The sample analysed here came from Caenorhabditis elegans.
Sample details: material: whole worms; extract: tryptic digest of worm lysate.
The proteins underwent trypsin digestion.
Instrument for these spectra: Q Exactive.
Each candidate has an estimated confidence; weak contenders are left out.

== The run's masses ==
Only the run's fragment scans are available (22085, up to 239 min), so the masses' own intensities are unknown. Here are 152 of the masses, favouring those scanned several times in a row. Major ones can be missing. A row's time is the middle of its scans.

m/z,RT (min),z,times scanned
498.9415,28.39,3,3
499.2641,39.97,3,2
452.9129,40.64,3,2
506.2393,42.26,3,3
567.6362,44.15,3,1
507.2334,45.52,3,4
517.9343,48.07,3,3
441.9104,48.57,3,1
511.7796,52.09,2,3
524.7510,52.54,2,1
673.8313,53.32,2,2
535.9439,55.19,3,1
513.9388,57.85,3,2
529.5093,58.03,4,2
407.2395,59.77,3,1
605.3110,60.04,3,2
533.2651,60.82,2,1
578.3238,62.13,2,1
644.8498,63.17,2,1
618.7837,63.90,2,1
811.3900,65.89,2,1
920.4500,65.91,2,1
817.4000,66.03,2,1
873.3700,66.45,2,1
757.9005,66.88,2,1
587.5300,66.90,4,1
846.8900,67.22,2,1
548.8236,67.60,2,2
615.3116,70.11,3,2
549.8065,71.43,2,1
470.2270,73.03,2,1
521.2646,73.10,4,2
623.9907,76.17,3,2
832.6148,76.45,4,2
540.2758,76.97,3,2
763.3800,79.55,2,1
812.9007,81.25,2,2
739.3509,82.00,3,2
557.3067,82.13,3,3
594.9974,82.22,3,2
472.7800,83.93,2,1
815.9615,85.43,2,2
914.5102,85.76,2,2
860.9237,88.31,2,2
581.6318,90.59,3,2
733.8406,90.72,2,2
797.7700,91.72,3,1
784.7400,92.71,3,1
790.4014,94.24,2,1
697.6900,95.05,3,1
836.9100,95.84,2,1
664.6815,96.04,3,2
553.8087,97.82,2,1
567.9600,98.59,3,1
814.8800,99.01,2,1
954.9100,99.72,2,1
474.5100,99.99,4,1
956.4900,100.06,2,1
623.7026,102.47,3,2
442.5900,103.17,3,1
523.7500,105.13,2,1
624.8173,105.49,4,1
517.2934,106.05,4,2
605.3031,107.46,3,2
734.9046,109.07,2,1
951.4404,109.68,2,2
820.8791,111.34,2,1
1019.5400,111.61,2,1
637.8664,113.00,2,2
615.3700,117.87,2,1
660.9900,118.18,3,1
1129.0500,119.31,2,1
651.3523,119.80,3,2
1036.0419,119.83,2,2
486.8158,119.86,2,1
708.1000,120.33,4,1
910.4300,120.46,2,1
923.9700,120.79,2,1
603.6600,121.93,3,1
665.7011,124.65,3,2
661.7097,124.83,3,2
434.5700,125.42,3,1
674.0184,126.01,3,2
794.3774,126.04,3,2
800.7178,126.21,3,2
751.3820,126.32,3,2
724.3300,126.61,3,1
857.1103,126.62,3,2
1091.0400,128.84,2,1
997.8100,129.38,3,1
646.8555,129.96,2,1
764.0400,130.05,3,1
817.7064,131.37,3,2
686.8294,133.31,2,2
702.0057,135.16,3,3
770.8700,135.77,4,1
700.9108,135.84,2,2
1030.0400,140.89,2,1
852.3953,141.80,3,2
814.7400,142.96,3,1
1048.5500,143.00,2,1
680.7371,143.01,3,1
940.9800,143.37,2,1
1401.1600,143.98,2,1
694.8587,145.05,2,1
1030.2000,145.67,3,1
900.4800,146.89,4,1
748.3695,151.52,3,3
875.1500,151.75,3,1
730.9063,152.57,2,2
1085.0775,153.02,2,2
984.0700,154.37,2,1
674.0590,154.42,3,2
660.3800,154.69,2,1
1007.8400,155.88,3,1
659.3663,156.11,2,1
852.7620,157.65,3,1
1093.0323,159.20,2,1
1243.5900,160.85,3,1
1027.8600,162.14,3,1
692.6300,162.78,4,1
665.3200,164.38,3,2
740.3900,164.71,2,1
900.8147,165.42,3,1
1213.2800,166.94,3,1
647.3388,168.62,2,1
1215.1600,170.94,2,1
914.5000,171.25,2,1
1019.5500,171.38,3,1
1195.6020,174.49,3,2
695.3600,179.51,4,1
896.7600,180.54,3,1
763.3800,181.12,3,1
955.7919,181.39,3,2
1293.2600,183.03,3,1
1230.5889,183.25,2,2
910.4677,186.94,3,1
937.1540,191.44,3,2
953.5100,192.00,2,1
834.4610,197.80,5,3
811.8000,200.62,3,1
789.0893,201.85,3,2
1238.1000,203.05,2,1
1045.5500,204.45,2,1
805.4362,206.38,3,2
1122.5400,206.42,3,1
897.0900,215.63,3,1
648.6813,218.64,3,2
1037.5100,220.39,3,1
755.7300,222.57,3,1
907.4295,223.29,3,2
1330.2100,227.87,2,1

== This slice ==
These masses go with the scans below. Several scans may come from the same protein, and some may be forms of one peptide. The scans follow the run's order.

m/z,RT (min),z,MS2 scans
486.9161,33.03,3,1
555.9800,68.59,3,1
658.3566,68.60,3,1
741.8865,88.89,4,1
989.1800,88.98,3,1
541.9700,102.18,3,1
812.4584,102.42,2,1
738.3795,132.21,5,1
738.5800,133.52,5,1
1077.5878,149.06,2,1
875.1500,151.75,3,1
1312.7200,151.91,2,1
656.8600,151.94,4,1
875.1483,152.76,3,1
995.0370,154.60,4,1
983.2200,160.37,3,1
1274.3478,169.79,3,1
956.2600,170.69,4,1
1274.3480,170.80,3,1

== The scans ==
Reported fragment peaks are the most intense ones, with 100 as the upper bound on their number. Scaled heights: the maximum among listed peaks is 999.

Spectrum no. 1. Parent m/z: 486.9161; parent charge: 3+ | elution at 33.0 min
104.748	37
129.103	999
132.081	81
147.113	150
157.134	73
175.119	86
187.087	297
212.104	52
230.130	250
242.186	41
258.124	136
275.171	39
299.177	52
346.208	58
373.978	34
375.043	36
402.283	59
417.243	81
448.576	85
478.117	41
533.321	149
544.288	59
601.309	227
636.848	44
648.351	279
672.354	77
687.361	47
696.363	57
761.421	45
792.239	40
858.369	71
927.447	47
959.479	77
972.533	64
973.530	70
Candidates:
1) AWGGKDENIAAAQK	very high, 99%
Fragment annotation: 129.103 y1-H2O; 147.113 y1; 230.130 a2; 258.124 b2; 275.171 y2; 346.208 y3; 417.243 y4; 544.288 y10^2; 601.309 y12^2; 858.369 b8; 959.479 y9

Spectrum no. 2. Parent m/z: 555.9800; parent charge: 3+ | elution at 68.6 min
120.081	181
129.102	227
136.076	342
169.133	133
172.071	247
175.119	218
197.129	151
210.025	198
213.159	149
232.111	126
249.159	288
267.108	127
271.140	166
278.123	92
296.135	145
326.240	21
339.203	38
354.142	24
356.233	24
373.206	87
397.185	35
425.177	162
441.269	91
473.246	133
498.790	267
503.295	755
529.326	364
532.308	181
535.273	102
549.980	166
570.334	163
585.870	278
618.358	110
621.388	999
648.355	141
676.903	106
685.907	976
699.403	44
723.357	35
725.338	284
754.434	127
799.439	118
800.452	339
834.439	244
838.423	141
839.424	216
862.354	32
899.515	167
Candidates:
1) ASHEAIGLATVTALRR	high, 90%
Fragment annotation: 175.119 y1; 278.123 b3-H2O; 296.135 b3; 354.142 internal SHE; 373.206 internal ATVT; 397.185 a4; 425.177 b4; 503.295 y14^3; 529.326 y10^2; 532.308 y15^3; 549.980 parent-H2O^3; 585.870 y11^2; 621.388 y12^2; 676.903 y13-H2O^2; 685.907 y13^2; 754.434 y14^2

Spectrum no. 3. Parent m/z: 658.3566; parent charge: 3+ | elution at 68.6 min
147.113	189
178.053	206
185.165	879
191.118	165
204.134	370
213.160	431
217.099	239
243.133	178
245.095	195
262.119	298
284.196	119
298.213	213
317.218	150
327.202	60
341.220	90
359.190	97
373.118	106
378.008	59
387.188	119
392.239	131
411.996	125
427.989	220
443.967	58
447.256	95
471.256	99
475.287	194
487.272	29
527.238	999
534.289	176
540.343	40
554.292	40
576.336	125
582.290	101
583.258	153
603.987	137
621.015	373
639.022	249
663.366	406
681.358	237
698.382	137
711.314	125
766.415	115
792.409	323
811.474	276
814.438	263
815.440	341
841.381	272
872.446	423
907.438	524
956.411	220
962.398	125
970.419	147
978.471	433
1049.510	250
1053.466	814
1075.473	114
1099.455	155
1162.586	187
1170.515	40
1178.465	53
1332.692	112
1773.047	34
Candidates:
1) IVQDGKGILAADESTGTIGK	very high, 99%
Fragment annotation: 147.113 y1; 185.165 a2; 204.134 y2; 213.160 b2; 284.196 internal GIL; 298.213 internal ILA; 317.218 y3; 341.220 b3; 475.287 y5; 576.336 y6; 663.366 y7; 681.358 b7-NH3; 698.382 b7; 792.409 y8; 811.474 b8; 872.446 y18-NH3^2; 907.438 y9; 978.471 y10; 1049.510 y11; 1162.586 y12; 1332.692 y14
Looks chimeric with: FNPDC[Carbamidomethyl]FSSNVK [z=2] - 262.119 b2; 447.256 y4; 534.289 y5; 841.381 y7; 956.411 y8; 1053.466 y9

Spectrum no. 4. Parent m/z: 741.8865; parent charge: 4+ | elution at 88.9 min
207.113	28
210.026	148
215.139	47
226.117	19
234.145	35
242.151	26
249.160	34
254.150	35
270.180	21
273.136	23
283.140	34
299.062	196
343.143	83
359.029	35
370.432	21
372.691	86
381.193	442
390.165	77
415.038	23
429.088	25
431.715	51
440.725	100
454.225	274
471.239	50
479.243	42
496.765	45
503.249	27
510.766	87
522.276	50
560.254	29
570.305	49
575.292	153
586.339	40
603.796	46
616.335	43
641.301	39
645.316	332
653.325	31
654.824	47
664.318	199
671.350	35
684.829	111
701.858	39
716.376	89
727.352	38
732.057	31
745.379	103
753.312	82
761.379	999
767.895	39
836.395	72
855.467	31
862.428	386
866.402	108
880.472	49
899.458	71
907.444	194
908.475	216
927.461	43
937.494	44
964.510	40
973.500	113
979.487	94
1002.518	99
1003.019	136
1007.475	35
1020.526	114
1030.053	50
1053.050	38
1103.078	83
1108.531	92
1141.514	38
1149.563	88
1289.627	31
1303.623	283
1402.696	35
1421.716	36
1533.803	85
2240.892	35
Candidates:
1) ALADHHVYLEGTLLKPNMVTPGQSSASK	very high, 99%
Fragment annotation: 215.139 internal TL; 234.145 y2; 283.140 internal PGQ; 343.143 internal PNM; 372.691 b7^2; 381.193 y8^2; 431.715 y9^2; 454.225 b8^2; 471.239 internal KPNM; 479.243 y5; 510.766 b9^2; 575.292 b10^2; 603.796 b11^2; 645.316 b6; 664.318 y7; 701.858 b13-H2O^2; 716.376 y14^2; 761.379 y8; 862.428 y9; 907.444 b8; 908.475 y18^2; 927.461 y26^3; 964.510 y19-NH3^2; 1002.518 b18^2; 1003.019 b18^2+i; 1020.526 b9; 1149.563 b10; 1289.627 b12-H2O; 1303.623 y13; 1402.696 b13-H2O; 1533.803 b14

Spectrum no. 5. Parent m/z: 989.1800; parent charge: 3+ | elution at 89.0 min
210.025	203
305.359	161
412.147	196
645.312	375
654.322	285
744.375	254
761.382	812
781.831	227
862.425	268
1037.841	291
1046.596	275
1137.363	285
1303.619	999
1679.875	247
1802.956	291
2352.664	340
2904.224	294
Candidates:
1) ALADHHVYLEGTLLKPNMVTPGQSSASK as its M+1 isotope	low, 60%
Fragment annotation: 645.312 b6; 654.322 b12^2; 744.375 b7; 761.382 y8; 862.425 y9; 1303.619 y13

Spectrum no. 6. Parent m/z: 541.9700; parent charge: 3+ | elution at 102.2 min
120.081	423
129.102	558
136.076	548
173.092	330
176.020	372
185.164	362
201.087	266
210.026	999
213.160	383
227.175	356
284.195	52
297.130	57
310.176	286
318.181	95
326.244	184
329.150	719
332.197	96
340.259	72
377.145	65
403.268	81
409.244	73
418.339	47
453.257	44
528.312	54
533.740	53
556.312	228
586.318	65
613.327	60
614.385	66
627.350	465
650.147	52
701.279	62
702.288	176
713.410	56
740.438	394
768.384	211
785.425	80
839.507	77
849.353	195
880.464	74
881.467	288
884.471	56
Candidates:
1) AQKVTEQVLAFVYK	high, 90%
Fragment annotation: 120.081 imm F; 129.102 y1-H2O; 136.076 imm Y; 284.195 internal VLA; 310.176 y2; 318.181 internal AFV; 332.197 internal LAF; 409.244 y3; 528.312 b5; 556.312 y4; 627.350 y5; 740.438 y6; 768.384 b7-NH3; 785.425 b7; 839.507 y7; 884.471 b8

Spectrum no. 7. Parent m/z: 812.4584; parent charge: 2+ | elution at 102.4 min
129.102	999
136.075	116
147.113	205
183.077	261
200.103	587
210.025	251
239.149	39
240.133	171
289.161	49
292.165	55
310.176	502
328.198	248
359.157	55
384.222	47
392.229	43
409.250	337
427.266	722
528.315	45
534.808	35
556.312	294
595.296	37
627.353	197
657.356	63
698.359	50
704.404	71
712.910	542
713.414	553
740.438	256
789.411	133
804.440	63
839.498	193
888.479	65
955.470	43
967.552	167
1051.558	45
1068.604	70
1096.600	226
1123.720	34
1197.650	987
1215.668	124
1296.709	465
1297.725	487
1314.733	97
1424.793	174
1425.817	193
The same neutral mass as scan 6, at another charge and at about the same time. Recurring here: scan 6's b5, y2, y3, y4, y5, y6 and y7.
Candidates:
1) AQKVTEQVLAFVYK	very high, 99%
Fragment annotation: 129.102 y1-H2O; 136.075 imm Y; 147.113 y1; 183.077 b2-NH3; 200.103 b2; 292.165 y2-H2O; 310.176 y2; 328.198 b3; 359.157 internal TEQ; 409.250 y3; 427.266 b4; 528.315 b5; 534.808 b10^2; 556.312 y4; 627.353 y5; 657.356 b6; 704.404 y12-NH3^2; 712.910 y12^2; 713.414 y12^2+i; 740.438 y6; 839.498 y7; 967.552 y8; 1068.604 b10; 1096.600 y9; 1197.650 y10; 1215.668 b11; 1296.709 y11; 1297.725 b12-NH3; 1314.733 b12; 1424.793 y12

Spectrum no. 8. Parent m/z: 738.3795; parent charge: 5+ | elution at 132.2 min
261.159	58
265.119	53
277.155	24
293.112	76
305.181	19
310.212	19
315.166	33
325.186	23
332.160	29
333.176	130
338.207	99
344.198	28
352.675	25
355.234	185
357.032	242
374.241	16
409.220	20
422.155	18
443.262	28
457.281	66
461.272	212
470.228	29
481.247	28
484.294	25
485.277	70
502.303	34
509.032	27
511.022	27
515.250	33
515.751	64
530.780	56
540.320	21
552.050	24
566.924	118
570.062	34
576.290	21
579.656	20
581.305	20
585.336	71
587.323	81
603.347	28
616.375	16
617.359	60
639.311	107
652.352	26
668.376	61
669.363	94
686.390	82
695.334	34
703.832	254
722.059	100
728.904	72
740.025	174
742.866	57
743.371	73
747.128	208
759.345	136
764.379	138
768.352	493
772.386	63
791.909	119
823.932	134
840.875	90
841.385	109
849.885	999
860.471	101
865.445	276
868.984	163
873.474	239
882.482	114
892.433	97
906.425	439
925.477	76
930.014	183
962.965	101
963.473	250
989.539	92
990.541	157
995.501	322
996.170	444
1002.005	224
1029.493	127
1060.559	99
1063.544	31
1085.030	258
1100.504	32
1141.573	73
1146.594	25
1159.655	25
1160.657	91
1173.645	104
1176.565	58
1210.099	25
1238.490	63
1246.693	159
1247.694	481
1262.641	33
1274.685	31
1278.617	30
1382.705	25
Candidates:
1) QLLFTTPNLNQHISGVILYEETFHQSTDKGEK	very high, 99%
Fragment annotation: 261.159 internal LF; 265.119 internal YE-CO; 277.155 internal LY; 293.112 internal YE; 315.166 y3-H2O; 325.186 internal PNL; 333.176 y3; 338.207 b3-NH3; 355.234 b3; 374.241 internal LLF; 422.155 internal YEE; 443.262 y4-H2O; 461.272 y4; 484.294 b4-H2O; 485.277 b4-NH3; 502.303 b4; 515.250 y9^2; 566.924 y14^3; 585.336 b5-H2O; 603.347 b5; 639.311 y11^2; 686.390 b6-H2O; 703.832 y12^2; 759.345 y13-H2O^2; 764.379 y7; 768.352 y13^2; 823.932 b15-H2O^2; 840.875 y14-H2O^2; 849.885 y14^2; 873.474 b16-H2O^2; 882.482 b16^2; 892.433 y8; 906.425 y15^2; 930.014 b17-H2O^2; 962.965 y16^2; 995.501 y26^3; 1029.493 y9; 1176.565 y10

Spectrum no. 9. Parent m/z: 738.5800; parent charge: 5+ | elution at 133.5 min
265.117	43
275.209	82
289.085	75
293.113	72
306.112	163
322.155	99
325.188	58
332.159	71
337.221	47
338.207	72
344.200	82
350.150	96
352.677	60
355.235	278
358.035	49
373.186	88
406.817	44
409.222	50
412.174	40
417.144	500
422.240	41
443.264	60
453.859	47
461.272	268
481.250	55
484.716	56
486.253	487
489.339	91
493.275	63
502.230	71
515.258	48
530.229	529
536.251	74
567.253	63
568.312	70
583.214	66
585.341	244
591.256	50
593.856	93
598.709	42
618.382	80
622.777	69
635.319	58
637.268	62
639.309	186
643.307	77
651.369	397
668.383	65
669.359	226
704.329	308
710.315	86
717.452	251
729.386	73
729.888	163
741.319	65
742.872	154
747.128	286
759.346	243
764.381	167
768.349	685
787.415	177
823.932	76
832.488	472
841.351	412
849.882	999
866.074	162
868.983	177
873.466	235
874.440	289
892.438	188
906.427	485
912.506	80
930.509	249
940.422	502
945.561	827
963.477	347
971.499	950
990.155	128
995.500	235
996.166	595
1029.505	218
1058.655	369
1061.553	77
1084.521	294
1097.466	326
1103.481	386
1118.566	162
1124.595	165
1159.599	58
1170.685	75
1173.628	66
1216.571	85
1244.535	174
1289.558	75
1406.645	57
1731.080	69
Candidates:
1) QLLFTTPNLNQHISGVILYEETFHQSTDKGEK as its M+1 isotope	moderate, 65%
2) QLLFTTPNLN[Deamidated]QHISGVILYEETFHQSTDKGEK	very low, 10%
3) QLLFTTPN[Deamidated]LNQHISGVILYEETFHQSTDKGEK	very low, 5%
Fragment annotation (top candidate): 325.188 internal PNL; 337.221 b3-H2O; 338.207 b3-NH3; 355.235 b3; 443.264 y4-H2O; 461.272 y4; 515.258 y9^2; 585.341 b5-H2O; 639.309 y11^2; 759.346 y13-H2O^2; 764.381 y7; 768.349 y13^2; 823.932 b15-H2O^2; 849.882 y14^2; 873.466 b16-H2O^2; 874.440 y8-H2O; 892.438 y8; 906.427 y15^2; 930.509 b17-NH3^2; 995.500 y26^3; 1029.505 y9; 1084.521 y19^2; 1124.595 b10-H2O; 1406.645 y12

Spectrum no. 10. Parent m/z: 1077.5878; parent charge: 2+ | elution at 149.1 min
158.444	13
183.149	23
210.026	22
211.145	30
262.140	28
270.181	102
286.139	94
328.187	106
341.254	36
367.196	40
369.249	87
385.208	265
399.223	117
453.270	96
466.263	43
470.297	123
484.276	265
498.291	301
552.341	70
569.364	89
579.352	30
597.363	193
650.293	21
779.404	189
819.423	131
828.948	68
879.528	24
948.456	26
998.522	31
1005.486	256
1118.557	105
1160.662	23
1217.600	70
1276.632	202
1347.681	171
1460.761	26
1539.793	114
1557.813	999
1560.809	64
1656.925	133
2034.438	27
Candidates:
1) LDLGVVPLAGTIGEGTTQGLDK	very high, 98%
Fragment annotation: 183.149 internal PL-CO; 211.145 internal PL; 262.140 y2; 270.181 internal LGV; 286.139 internal DLG; 369.249 internal LGVV; 385.208 internal DLGV; 399.223 b4; 470.297 a5; 498.291 b5; 569.364 a6; 579.352 b6-H2O; 597.363 b6; 779.404 y16^2; 819.423 y8; 828.948 y17^2; 948.456 y9; 1005.486 y10; 1118.557 y11; 1276.632 y13; 1347.681 y14; 1460.761 y15; 1539.793 y16-H2O; 1557.813 y16

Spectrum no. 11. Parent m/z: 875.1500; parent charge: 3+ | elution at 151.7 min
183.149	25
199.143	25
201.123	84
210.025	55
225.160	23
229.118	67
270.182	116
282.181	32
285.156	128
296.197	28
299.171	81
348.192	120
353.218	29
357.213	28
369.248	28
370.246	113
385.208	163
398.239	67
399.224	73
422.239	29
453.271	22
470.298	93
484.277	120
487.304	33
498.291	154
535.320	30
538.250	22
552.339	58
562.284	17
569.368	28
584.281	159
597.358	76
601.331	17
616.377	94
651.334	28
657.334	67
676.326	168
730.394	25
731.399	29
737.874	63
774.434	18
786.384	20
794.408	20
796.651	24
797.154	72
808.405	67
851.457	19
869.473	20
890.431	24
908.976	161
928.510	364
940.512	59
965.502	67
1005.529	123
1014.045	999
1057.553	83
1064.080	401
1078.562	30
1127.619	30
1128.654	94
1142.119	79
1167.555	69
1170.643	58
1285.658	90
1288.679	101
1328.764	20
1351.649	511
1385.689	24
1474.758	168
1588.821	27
Against scan 10, the neutral mass is about 469.27 Da heavier. The peaks in common include scan 10's b4, b5 and b6. Moved by the same mass, divided by the ion's charge: scan 10's y2 to 731.399 (y6 here), y8 to 1288.679 (y12 here), y10 to 1474.758 (y14 here), y16^2 to 1014.045 (y20^2 here).
Candidates:
1) LDLGVVPLAGTIGEGTTQGLDKLAER	high, 90%
Fragment annotation: 201.123 a2; 229.118 b2; 270.182 internal LGV; 282.181 internal PLA; 296.197 internal VVP; 299.171 internal QGL; 353.218 internal GVVP; 357.213 internal LDK; 369.248 internal LGVV; 385.208 internal DLGV; 399.224 b4; 470.298 a5; 498.291 b5; 569.368 a6; 597.358 b6; 616.377 y5; 731.399 y6; 737.874 y14^2; 794.408 y15^2; 869.473 parent-NH3^3; 908.976 y18^2; 965.502 y19^2; 1005.529 y20-NH3^2; 1014.045 y20^2; 1288.679 y12; 1474.758 y14

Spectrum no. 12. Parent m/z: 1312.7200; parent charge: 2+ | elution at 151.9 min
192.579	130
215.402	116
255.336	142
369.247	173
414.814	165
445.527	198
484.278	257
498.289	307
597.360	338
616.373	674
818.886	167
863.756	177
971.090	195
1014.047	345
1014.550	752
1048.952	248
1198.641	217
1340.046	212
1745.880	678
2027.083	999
Candidates:
1) LDLGVVPLAGTIGEGTTQGLDKLAER as its M+1 isotope	low, 60%
Fragment annotation: 369.247 internal LGVV; 498.289 b5; 597.360 b6; 616.373 y5; 1014.047 y20^2; 1014.550 y20^2+i; 1745.880 y17; 2027.083 y20

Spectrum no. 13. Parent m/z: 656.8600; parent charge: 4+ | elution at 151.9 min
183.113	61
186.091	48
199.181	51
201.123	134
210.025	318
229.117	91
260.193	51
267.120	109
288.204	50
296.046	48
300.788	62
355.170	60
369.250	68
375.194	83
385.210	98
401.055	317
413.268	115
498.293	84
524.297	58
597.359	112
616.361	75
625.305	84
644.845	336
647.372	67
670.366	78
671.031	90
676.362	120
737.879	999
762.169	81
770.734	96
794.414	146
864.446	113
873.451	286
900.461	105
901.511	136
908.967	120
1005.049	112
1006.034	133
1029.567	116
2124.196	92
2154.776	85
Candidates:
1) LDLGVVPLAGTIGEGTTQGLDKLAER as its M+1 isotope	high, 90%
Fragment annotation: 201.123 a2; 229.117 b2; 369.250 internal LGVV; 375.194 y3; 385.210 internal DLGV; 498.293 b5; 597.359 b6; 644.845 y12^2; 676.362 y20^3; 737.879 y14^2; 794.414 y15^2; 864.446 y17-H2O^2; 873.451 y17^2; 900.461 y18-NH3^2; 901.511 y8; 908.967 y18^2; 1005.049 y20-H2O^2; 1029.567 y9

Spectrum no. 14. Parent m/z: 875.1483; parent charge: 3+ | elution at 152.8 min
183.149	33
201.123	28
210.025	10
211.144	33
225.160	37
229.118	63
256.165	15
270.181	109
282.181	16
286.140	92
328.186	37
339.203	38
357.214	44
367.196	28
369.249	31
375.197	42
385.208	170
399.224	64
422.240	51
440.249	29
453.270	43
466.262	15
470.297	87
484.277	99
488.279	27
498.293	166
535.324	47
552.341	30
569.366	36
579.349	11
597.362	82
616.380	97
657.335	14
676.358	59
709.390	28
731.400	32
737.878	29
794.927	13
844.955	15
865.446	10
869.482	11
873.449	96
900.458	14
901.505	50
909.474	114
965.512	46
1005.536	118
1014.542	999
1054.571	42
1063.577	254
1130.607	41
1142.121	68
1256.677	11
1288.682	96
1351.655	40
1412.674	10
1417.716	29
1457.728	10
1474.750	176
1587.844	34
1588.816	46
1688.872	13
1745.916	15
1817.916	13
The same precursor as scan 11. Shared peaks include that scan's b5, b6, y5, y6, y12, y14, y14^2 and y19^2.
Candidates:
1) LDLGVVPLAGTIGEGTTQGLDKLAER	very high, 98%
Fragment annotation: 201.123 a2; 229.118 b2; 256.165 internal GVV; 270.181 internal LGV; 282.181 internal PLA; 286.140 internal DLG; 339.203 internal PLAG; 357.214 internal LDK; 369.249 internal LGVV; 375.197 y3; 385.208 internal DLGV; 399.224 b4; 440.249 internal PLAGT; 470.297 a5; 488.279 y4; 498.293 b5; 569.366 a6; 579.349 b6-H2O; 597.362 b6; 616.380 y5; 731.400 y6; 737.878 y14^2; 844.955 y16^2; 869.482 parent-NH3^3; 873.449 y17^2; 900.458 y18-NH3^2; 901.505 y8; 965.512 y19^2; 1005.536 y20-NH3^2; 1054.571 y21-H2O^2; 1063.577 y21^2; 1130.607 y10; 1288.682 y12; 1417.716 y13; 1457.728 y14-NH3; 1474.750 y14; 1587.844 y15; 1688.872 y16; 1745.916 y17

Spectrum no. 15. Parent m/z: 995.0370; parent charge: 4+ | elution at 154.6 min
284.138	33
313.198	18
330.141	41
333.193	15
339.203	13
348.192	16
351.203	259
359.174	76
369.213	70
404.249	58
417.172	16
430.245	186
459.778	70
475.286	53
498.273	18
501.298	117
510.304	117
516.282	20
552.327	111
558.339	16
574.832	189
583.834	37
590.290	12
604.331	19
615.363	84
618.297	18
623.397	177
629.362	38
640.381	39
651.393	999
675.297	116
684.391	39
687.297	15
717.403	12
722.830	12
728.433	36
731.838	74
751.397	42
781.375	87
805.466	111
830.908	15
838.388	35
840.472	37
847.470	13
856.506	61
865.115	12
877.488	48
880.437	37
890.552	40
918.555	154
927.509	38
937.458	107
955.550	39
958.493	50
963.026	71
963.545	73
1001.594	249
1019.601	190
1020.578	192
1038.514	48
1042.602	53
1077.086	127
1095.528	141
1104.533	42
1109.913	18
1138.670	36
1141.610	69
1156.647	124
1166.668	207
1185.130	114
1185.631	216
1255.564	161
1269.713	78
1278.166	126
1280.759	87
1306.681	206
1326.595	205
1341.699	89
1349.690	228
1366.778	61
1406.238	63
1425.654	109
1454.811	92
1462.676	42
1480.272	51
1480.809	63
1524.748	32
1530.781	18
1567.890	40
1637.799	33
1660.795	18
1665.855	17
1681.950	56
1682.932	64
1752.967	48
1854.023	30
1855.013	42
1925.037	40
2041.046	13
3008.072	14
Candidates:
1) RGVPAAVPGITFLSGGQSELDATANLNAINSVQLGKPWK	very high, 99%
Fragment annotation: 284.138 internal PW; 313.198 b3; 330.141 internal SGGQ; 333.193 y2; 339.203 internal VPAA; 348.192 internal FLS; 369.213 internal PGIT; 430.245 y3; 459.778 b10^2; 501.298 b11-H2O^2; 510.304 b11^2; 516.282 internal PGITF; 552.327 b6; 558.339 y4; 574.832 b12-H2O^2; 583.834 b12^2; 615.363 y5; 623.397 a7; 629.362 internal PGITFL; 640.381 b13^2; 651.393 b7; 805.466 b9; 856.506 y7; 890.552 a10; 918.555 b10; 927.509 y17^2; 963.026 y18^2; 1001.594 b11-H2O; 1019.601 b11; 1042.602 y9; 1077.086 y20^2; 1138.670 a12; 1141.610 y21^2; 1156.647 y10; 1166.668 b12; 1185.130 y22^2; 1185.631 y22^2+i; 1269.713 y11; 1349.690 y26^2; 1366.778 b14; 1406.238 y27^2; 1454.811 y13; 1480.809 b16; 1567.890 y14; 1681.950 y15; 1752.967 y16; 1854.023 y17; 1855.013 y17+i; 1925.037 y18

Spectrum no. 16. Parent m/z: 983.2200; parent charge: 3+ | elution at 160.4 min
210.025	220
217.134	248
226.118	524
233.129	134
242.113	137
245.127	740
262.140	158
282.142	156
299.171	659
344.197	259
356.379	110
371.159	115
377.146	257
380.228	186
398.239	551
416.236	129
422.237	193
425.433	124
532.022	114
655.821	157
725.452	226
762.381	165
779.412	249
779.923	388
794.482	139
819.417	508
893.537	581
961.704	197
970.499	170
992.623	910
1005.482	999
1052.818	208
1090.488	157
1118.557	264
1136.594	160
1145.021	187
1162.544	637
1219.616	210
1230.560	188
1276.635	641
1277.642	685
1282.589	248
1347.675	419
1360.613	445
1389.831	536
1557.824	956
Candidates:
1) QGIVPGIKLDLGVVPLAGTIGEGTTQGLDK as its M+1 isotope	high, 90%
Fragment annotation: 262.140 y2; 282.142 b3-NH3; 299.171 b3; 380.228 b4-H2O; 398.239 b4; 779.412 y16^2; 819.417 y8; 1005.482 y10; 1219.616 y12; 1276.635 y13; 1277.642 y13+i; 1347.675 y14

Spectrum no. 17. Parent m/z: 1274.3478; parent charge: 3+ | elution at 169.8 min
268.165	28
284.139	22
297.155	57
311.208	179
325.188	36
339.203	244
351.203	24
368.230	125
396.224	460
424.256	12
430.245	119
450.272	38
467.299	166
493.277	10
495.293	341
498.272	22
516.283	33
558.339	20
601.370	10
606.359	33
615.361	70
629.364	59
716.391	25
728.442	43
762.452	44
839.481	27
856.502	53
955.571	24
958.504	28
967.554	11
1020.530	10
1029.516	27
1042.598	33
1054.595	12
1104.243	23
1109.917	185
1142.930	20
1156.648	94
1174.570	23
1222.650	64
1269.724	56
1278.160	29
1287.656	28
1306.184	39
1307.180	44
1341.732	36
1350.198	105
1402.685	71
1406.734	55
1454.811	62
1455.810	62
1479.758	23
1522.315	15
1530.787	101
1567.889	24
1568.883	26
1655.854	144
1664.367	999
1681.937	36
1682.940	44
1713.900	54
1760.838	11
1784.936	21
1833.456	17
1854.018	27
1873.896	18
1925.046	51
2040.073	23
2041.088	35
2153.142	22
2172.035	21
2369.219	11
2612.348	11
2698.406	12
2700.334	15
Relative to scan 15, this peptide measures about 156.10 Da lighter. The peaks in common include that scan's y9, y10, y11, y13, y14, y15, y17 and y18. Moved by the same mass: that scan's b6 to 396.224 (b5 here), b7 to 495.293 (b6 here), b10 to 762.452 (b9 here).
Candidates:
1) GVPAAVPGITFLSGGQSELDATANLNAINSVQLGKPWK	very high, 99%
Fragment annotation: 268.165 internal VPA; 325.188 b4; 339.203 internal VPAA; 368.230 a5; 396.224 b5; 430.245 y3; 467.299 a6; 493.277 internal PAAVPG; 495.293 b6; 516.283 internal PGITF; 558.339 y4; 615.361 y5; 629.364 internal PGITFL; 728.442 y6; 762.452 b9; 839.481 y7-NH3; 856.502 y7; 955.571 y8; 1020.530 y19^2; 1042.598 y9; 1156.648 y10; 1269.724 y11; 1306.184 y25^2; 1454.811 y13; 1455.810 y13+i; 1479.758 y28^2; 1567.889 y14; 1568.883 y14+i; 1681.937 y15; 1682.940 y15+i; 1854.018 y17; 1925.046 y18; 2040.073 y19; 2041.088 y19+i; 2153.142 y20; 2369.219 y22; 2698.406 y26

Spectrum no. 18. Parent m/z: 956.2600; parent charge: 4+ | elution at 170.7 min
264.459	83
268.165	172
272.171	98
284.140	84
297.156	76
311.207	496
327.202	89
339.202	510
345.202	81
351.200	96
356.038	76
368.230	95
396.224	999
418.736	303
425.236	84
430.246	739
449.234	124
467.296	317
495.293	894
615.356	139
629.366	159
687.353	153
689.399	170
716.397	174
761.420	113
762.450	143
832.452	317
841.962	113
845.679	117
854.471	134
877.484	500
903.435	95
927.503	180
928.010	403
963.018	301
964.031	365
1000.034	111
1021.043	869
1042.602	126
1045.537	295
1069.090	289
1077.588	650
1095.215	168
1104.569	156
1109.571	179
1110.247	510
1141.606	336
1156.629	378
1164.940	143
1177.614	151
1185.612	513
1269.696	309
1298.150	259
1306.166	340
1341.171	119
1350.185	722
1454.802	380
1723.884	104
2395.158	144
Compared with scan 17, the neutral mass is about 0.99 Da heavier. Recurring here: that scan's b5, b6, b9, y3, y5, y9, y10 and y13. Moved by the same mass, divided by the ion's charge: that scan's y19^2 to 1021.043.
Candidates:
1) GVPAAVPGITFLSGGQSELDATAN[Deamidated]LNAINSVQLGKPWK	moderate, 80%
Fragment annotation: 268.165 internal VPA; 284.140 internal PW; 339.202 internal VPAA; 368.230 a5; 396.224 b5; 430.246 y3; 467.296 a6; 495.293 b6; 615.356 y5; 629.366 internal PGITFL; 762.450 b9; 841.962 y15^2; 877.484 y16^2; 928.010 y17^2; 1021.043 y19^2; 1042.602 y9; 1077.588 y20^2; 1156.629 y10; 1185.612 y22^2; 1298.150 y25-NH3^2; 1341.171 y26-H2O^2; 1350.185 y26^2; 1454.802 y13

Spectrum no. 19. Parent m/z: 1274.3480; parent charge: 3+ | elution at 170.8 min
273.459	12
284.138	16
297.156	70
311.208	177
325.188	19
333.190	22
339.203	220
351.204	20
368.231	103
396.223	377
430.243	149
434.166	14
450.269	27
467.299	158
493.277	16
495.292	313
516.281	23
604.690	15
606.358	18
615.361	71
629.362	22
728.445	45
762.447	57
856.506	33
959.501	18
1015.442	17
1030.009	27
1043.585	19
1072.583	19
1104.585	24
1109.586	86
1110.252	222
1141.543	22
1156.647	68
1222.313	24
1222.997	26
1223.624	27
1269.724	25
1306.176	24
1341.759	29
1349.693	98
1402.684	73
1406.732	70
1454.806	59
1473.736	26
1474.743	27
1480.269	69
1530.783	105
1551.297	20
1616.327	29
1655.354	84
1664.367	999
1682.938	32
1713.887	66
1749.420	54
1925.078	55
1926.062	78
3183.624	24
The same precursor as scan 17. Shared peaks include that scan's y5, y6, y7, y10, y11, y13, y18 and y25^2.
Candidates:
1) GVPAAVPGITFLSGGQSELDATANLNAINSVQLGKPWK	high, 90%
Fragment annotation: 325.188 b4; 333.190 y2; 339.203 internal VPAA; 368.231 a5; 396.223 b5; 430.243 y3; 467.299 a6; 493.277 internal PAAVPG; 495.292 b6; 516.281 internal PGITF; 615.361 y5; 629.362 internal PGITFL; 728.445 y6; 762.447 b9; 856.506 y7; 1156.647 y10; 1222.313 y36^3; 1269.724 y11; 1306.176 y25^2; 1349.693 y26^2; 1454.806 y13; 1655.354 y32-NH3^2; 1925.078 y18

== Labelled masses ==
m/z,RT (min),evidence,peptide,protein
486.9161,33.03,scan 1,AWGGKDENIAAAQK,aldo-2
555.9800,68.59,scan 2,ASHEAIGLATVTALRR,aldo-2
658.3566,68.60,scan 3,IVQDGKGILAADESTGTIGK,aldo-2
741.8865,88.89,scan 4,ALADHHVYLEGTLLKPNMVTPGQSSASK,aldo-2
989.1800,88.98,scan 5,ALADHHVYLEGTLLKPNMVTPGQSSASK as its M+1 isotope (uncertain),"aldo-2, if the peptide is right"
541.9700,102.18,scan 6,AQKVTEQVLAFVYK,aldo-2
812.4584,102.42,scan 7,AQKVTEQVLAFVYK,aldo-2
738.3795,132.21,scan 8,QLLFTTPNLNQHISGVILYEETFHQSTDKGEK,aldo-2
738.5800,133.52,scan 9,QLLFTTPNLNQHISGVILYEETFHQSTDKGEK as its M+1 isotope (uncertain),aldo-2
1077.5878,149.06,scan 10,LDLGVVPLAGTIGEGTTQGLDK,aldo-2
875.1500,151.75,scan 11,LDLGVVPLAGTIGEGTTQGLDKLAER,aldo-2
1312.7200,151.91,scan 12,LDLGVVPLAGTIGEGTTQGLDKLAER as its M+1 isotope (uncertain),"aldo-2, if the peptide is right"
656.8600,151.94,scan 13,LDLGVVPLAGTIGEGTTQGLDKLAER as its M+1 isotope,aldo-2
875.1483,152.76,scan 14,LDLGVVPLAGTIGEGTTQGLDKLAER,aldo-2
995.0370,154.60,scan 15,RGVPAAVPGITFLSGGQSELDATANLNAINSVQLGKPWK,aldo-2
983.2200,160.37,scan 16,QGIVPGIKLDLGVVPLAGTIGEGTTQGLDK as its M+1 isotope,aldo-2
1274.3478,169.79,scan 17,GVPAAVPGITFLSGGQSELDATANLNAINSVQLGKPWK,aldo-2
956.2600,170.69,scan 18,GVPAAVPGITFLSGGQSELDATAN[Deamidated]LNAINSVQLGKPWK (uncertain),"aldo-2, if the peptide is right"
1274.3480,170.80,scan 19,GVPAAVPGITFLSGGQSELDATANLNAINSVQLGKPWK,aldo-2

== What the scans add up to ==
- Scans 1, 2, 3, 4, 6, 7, 8, 9, 10, 11, 13, 14, 15, 16, 17 and 19: 11 peptides of Fructose-bisphosphate aldolase 2 (aldo-2, P46563). These scans cover residues 27-46, 65-96, 104-137, 205-300 and 316-329 of its 366 residues. Scans 5, 12 and 18 may belong here too.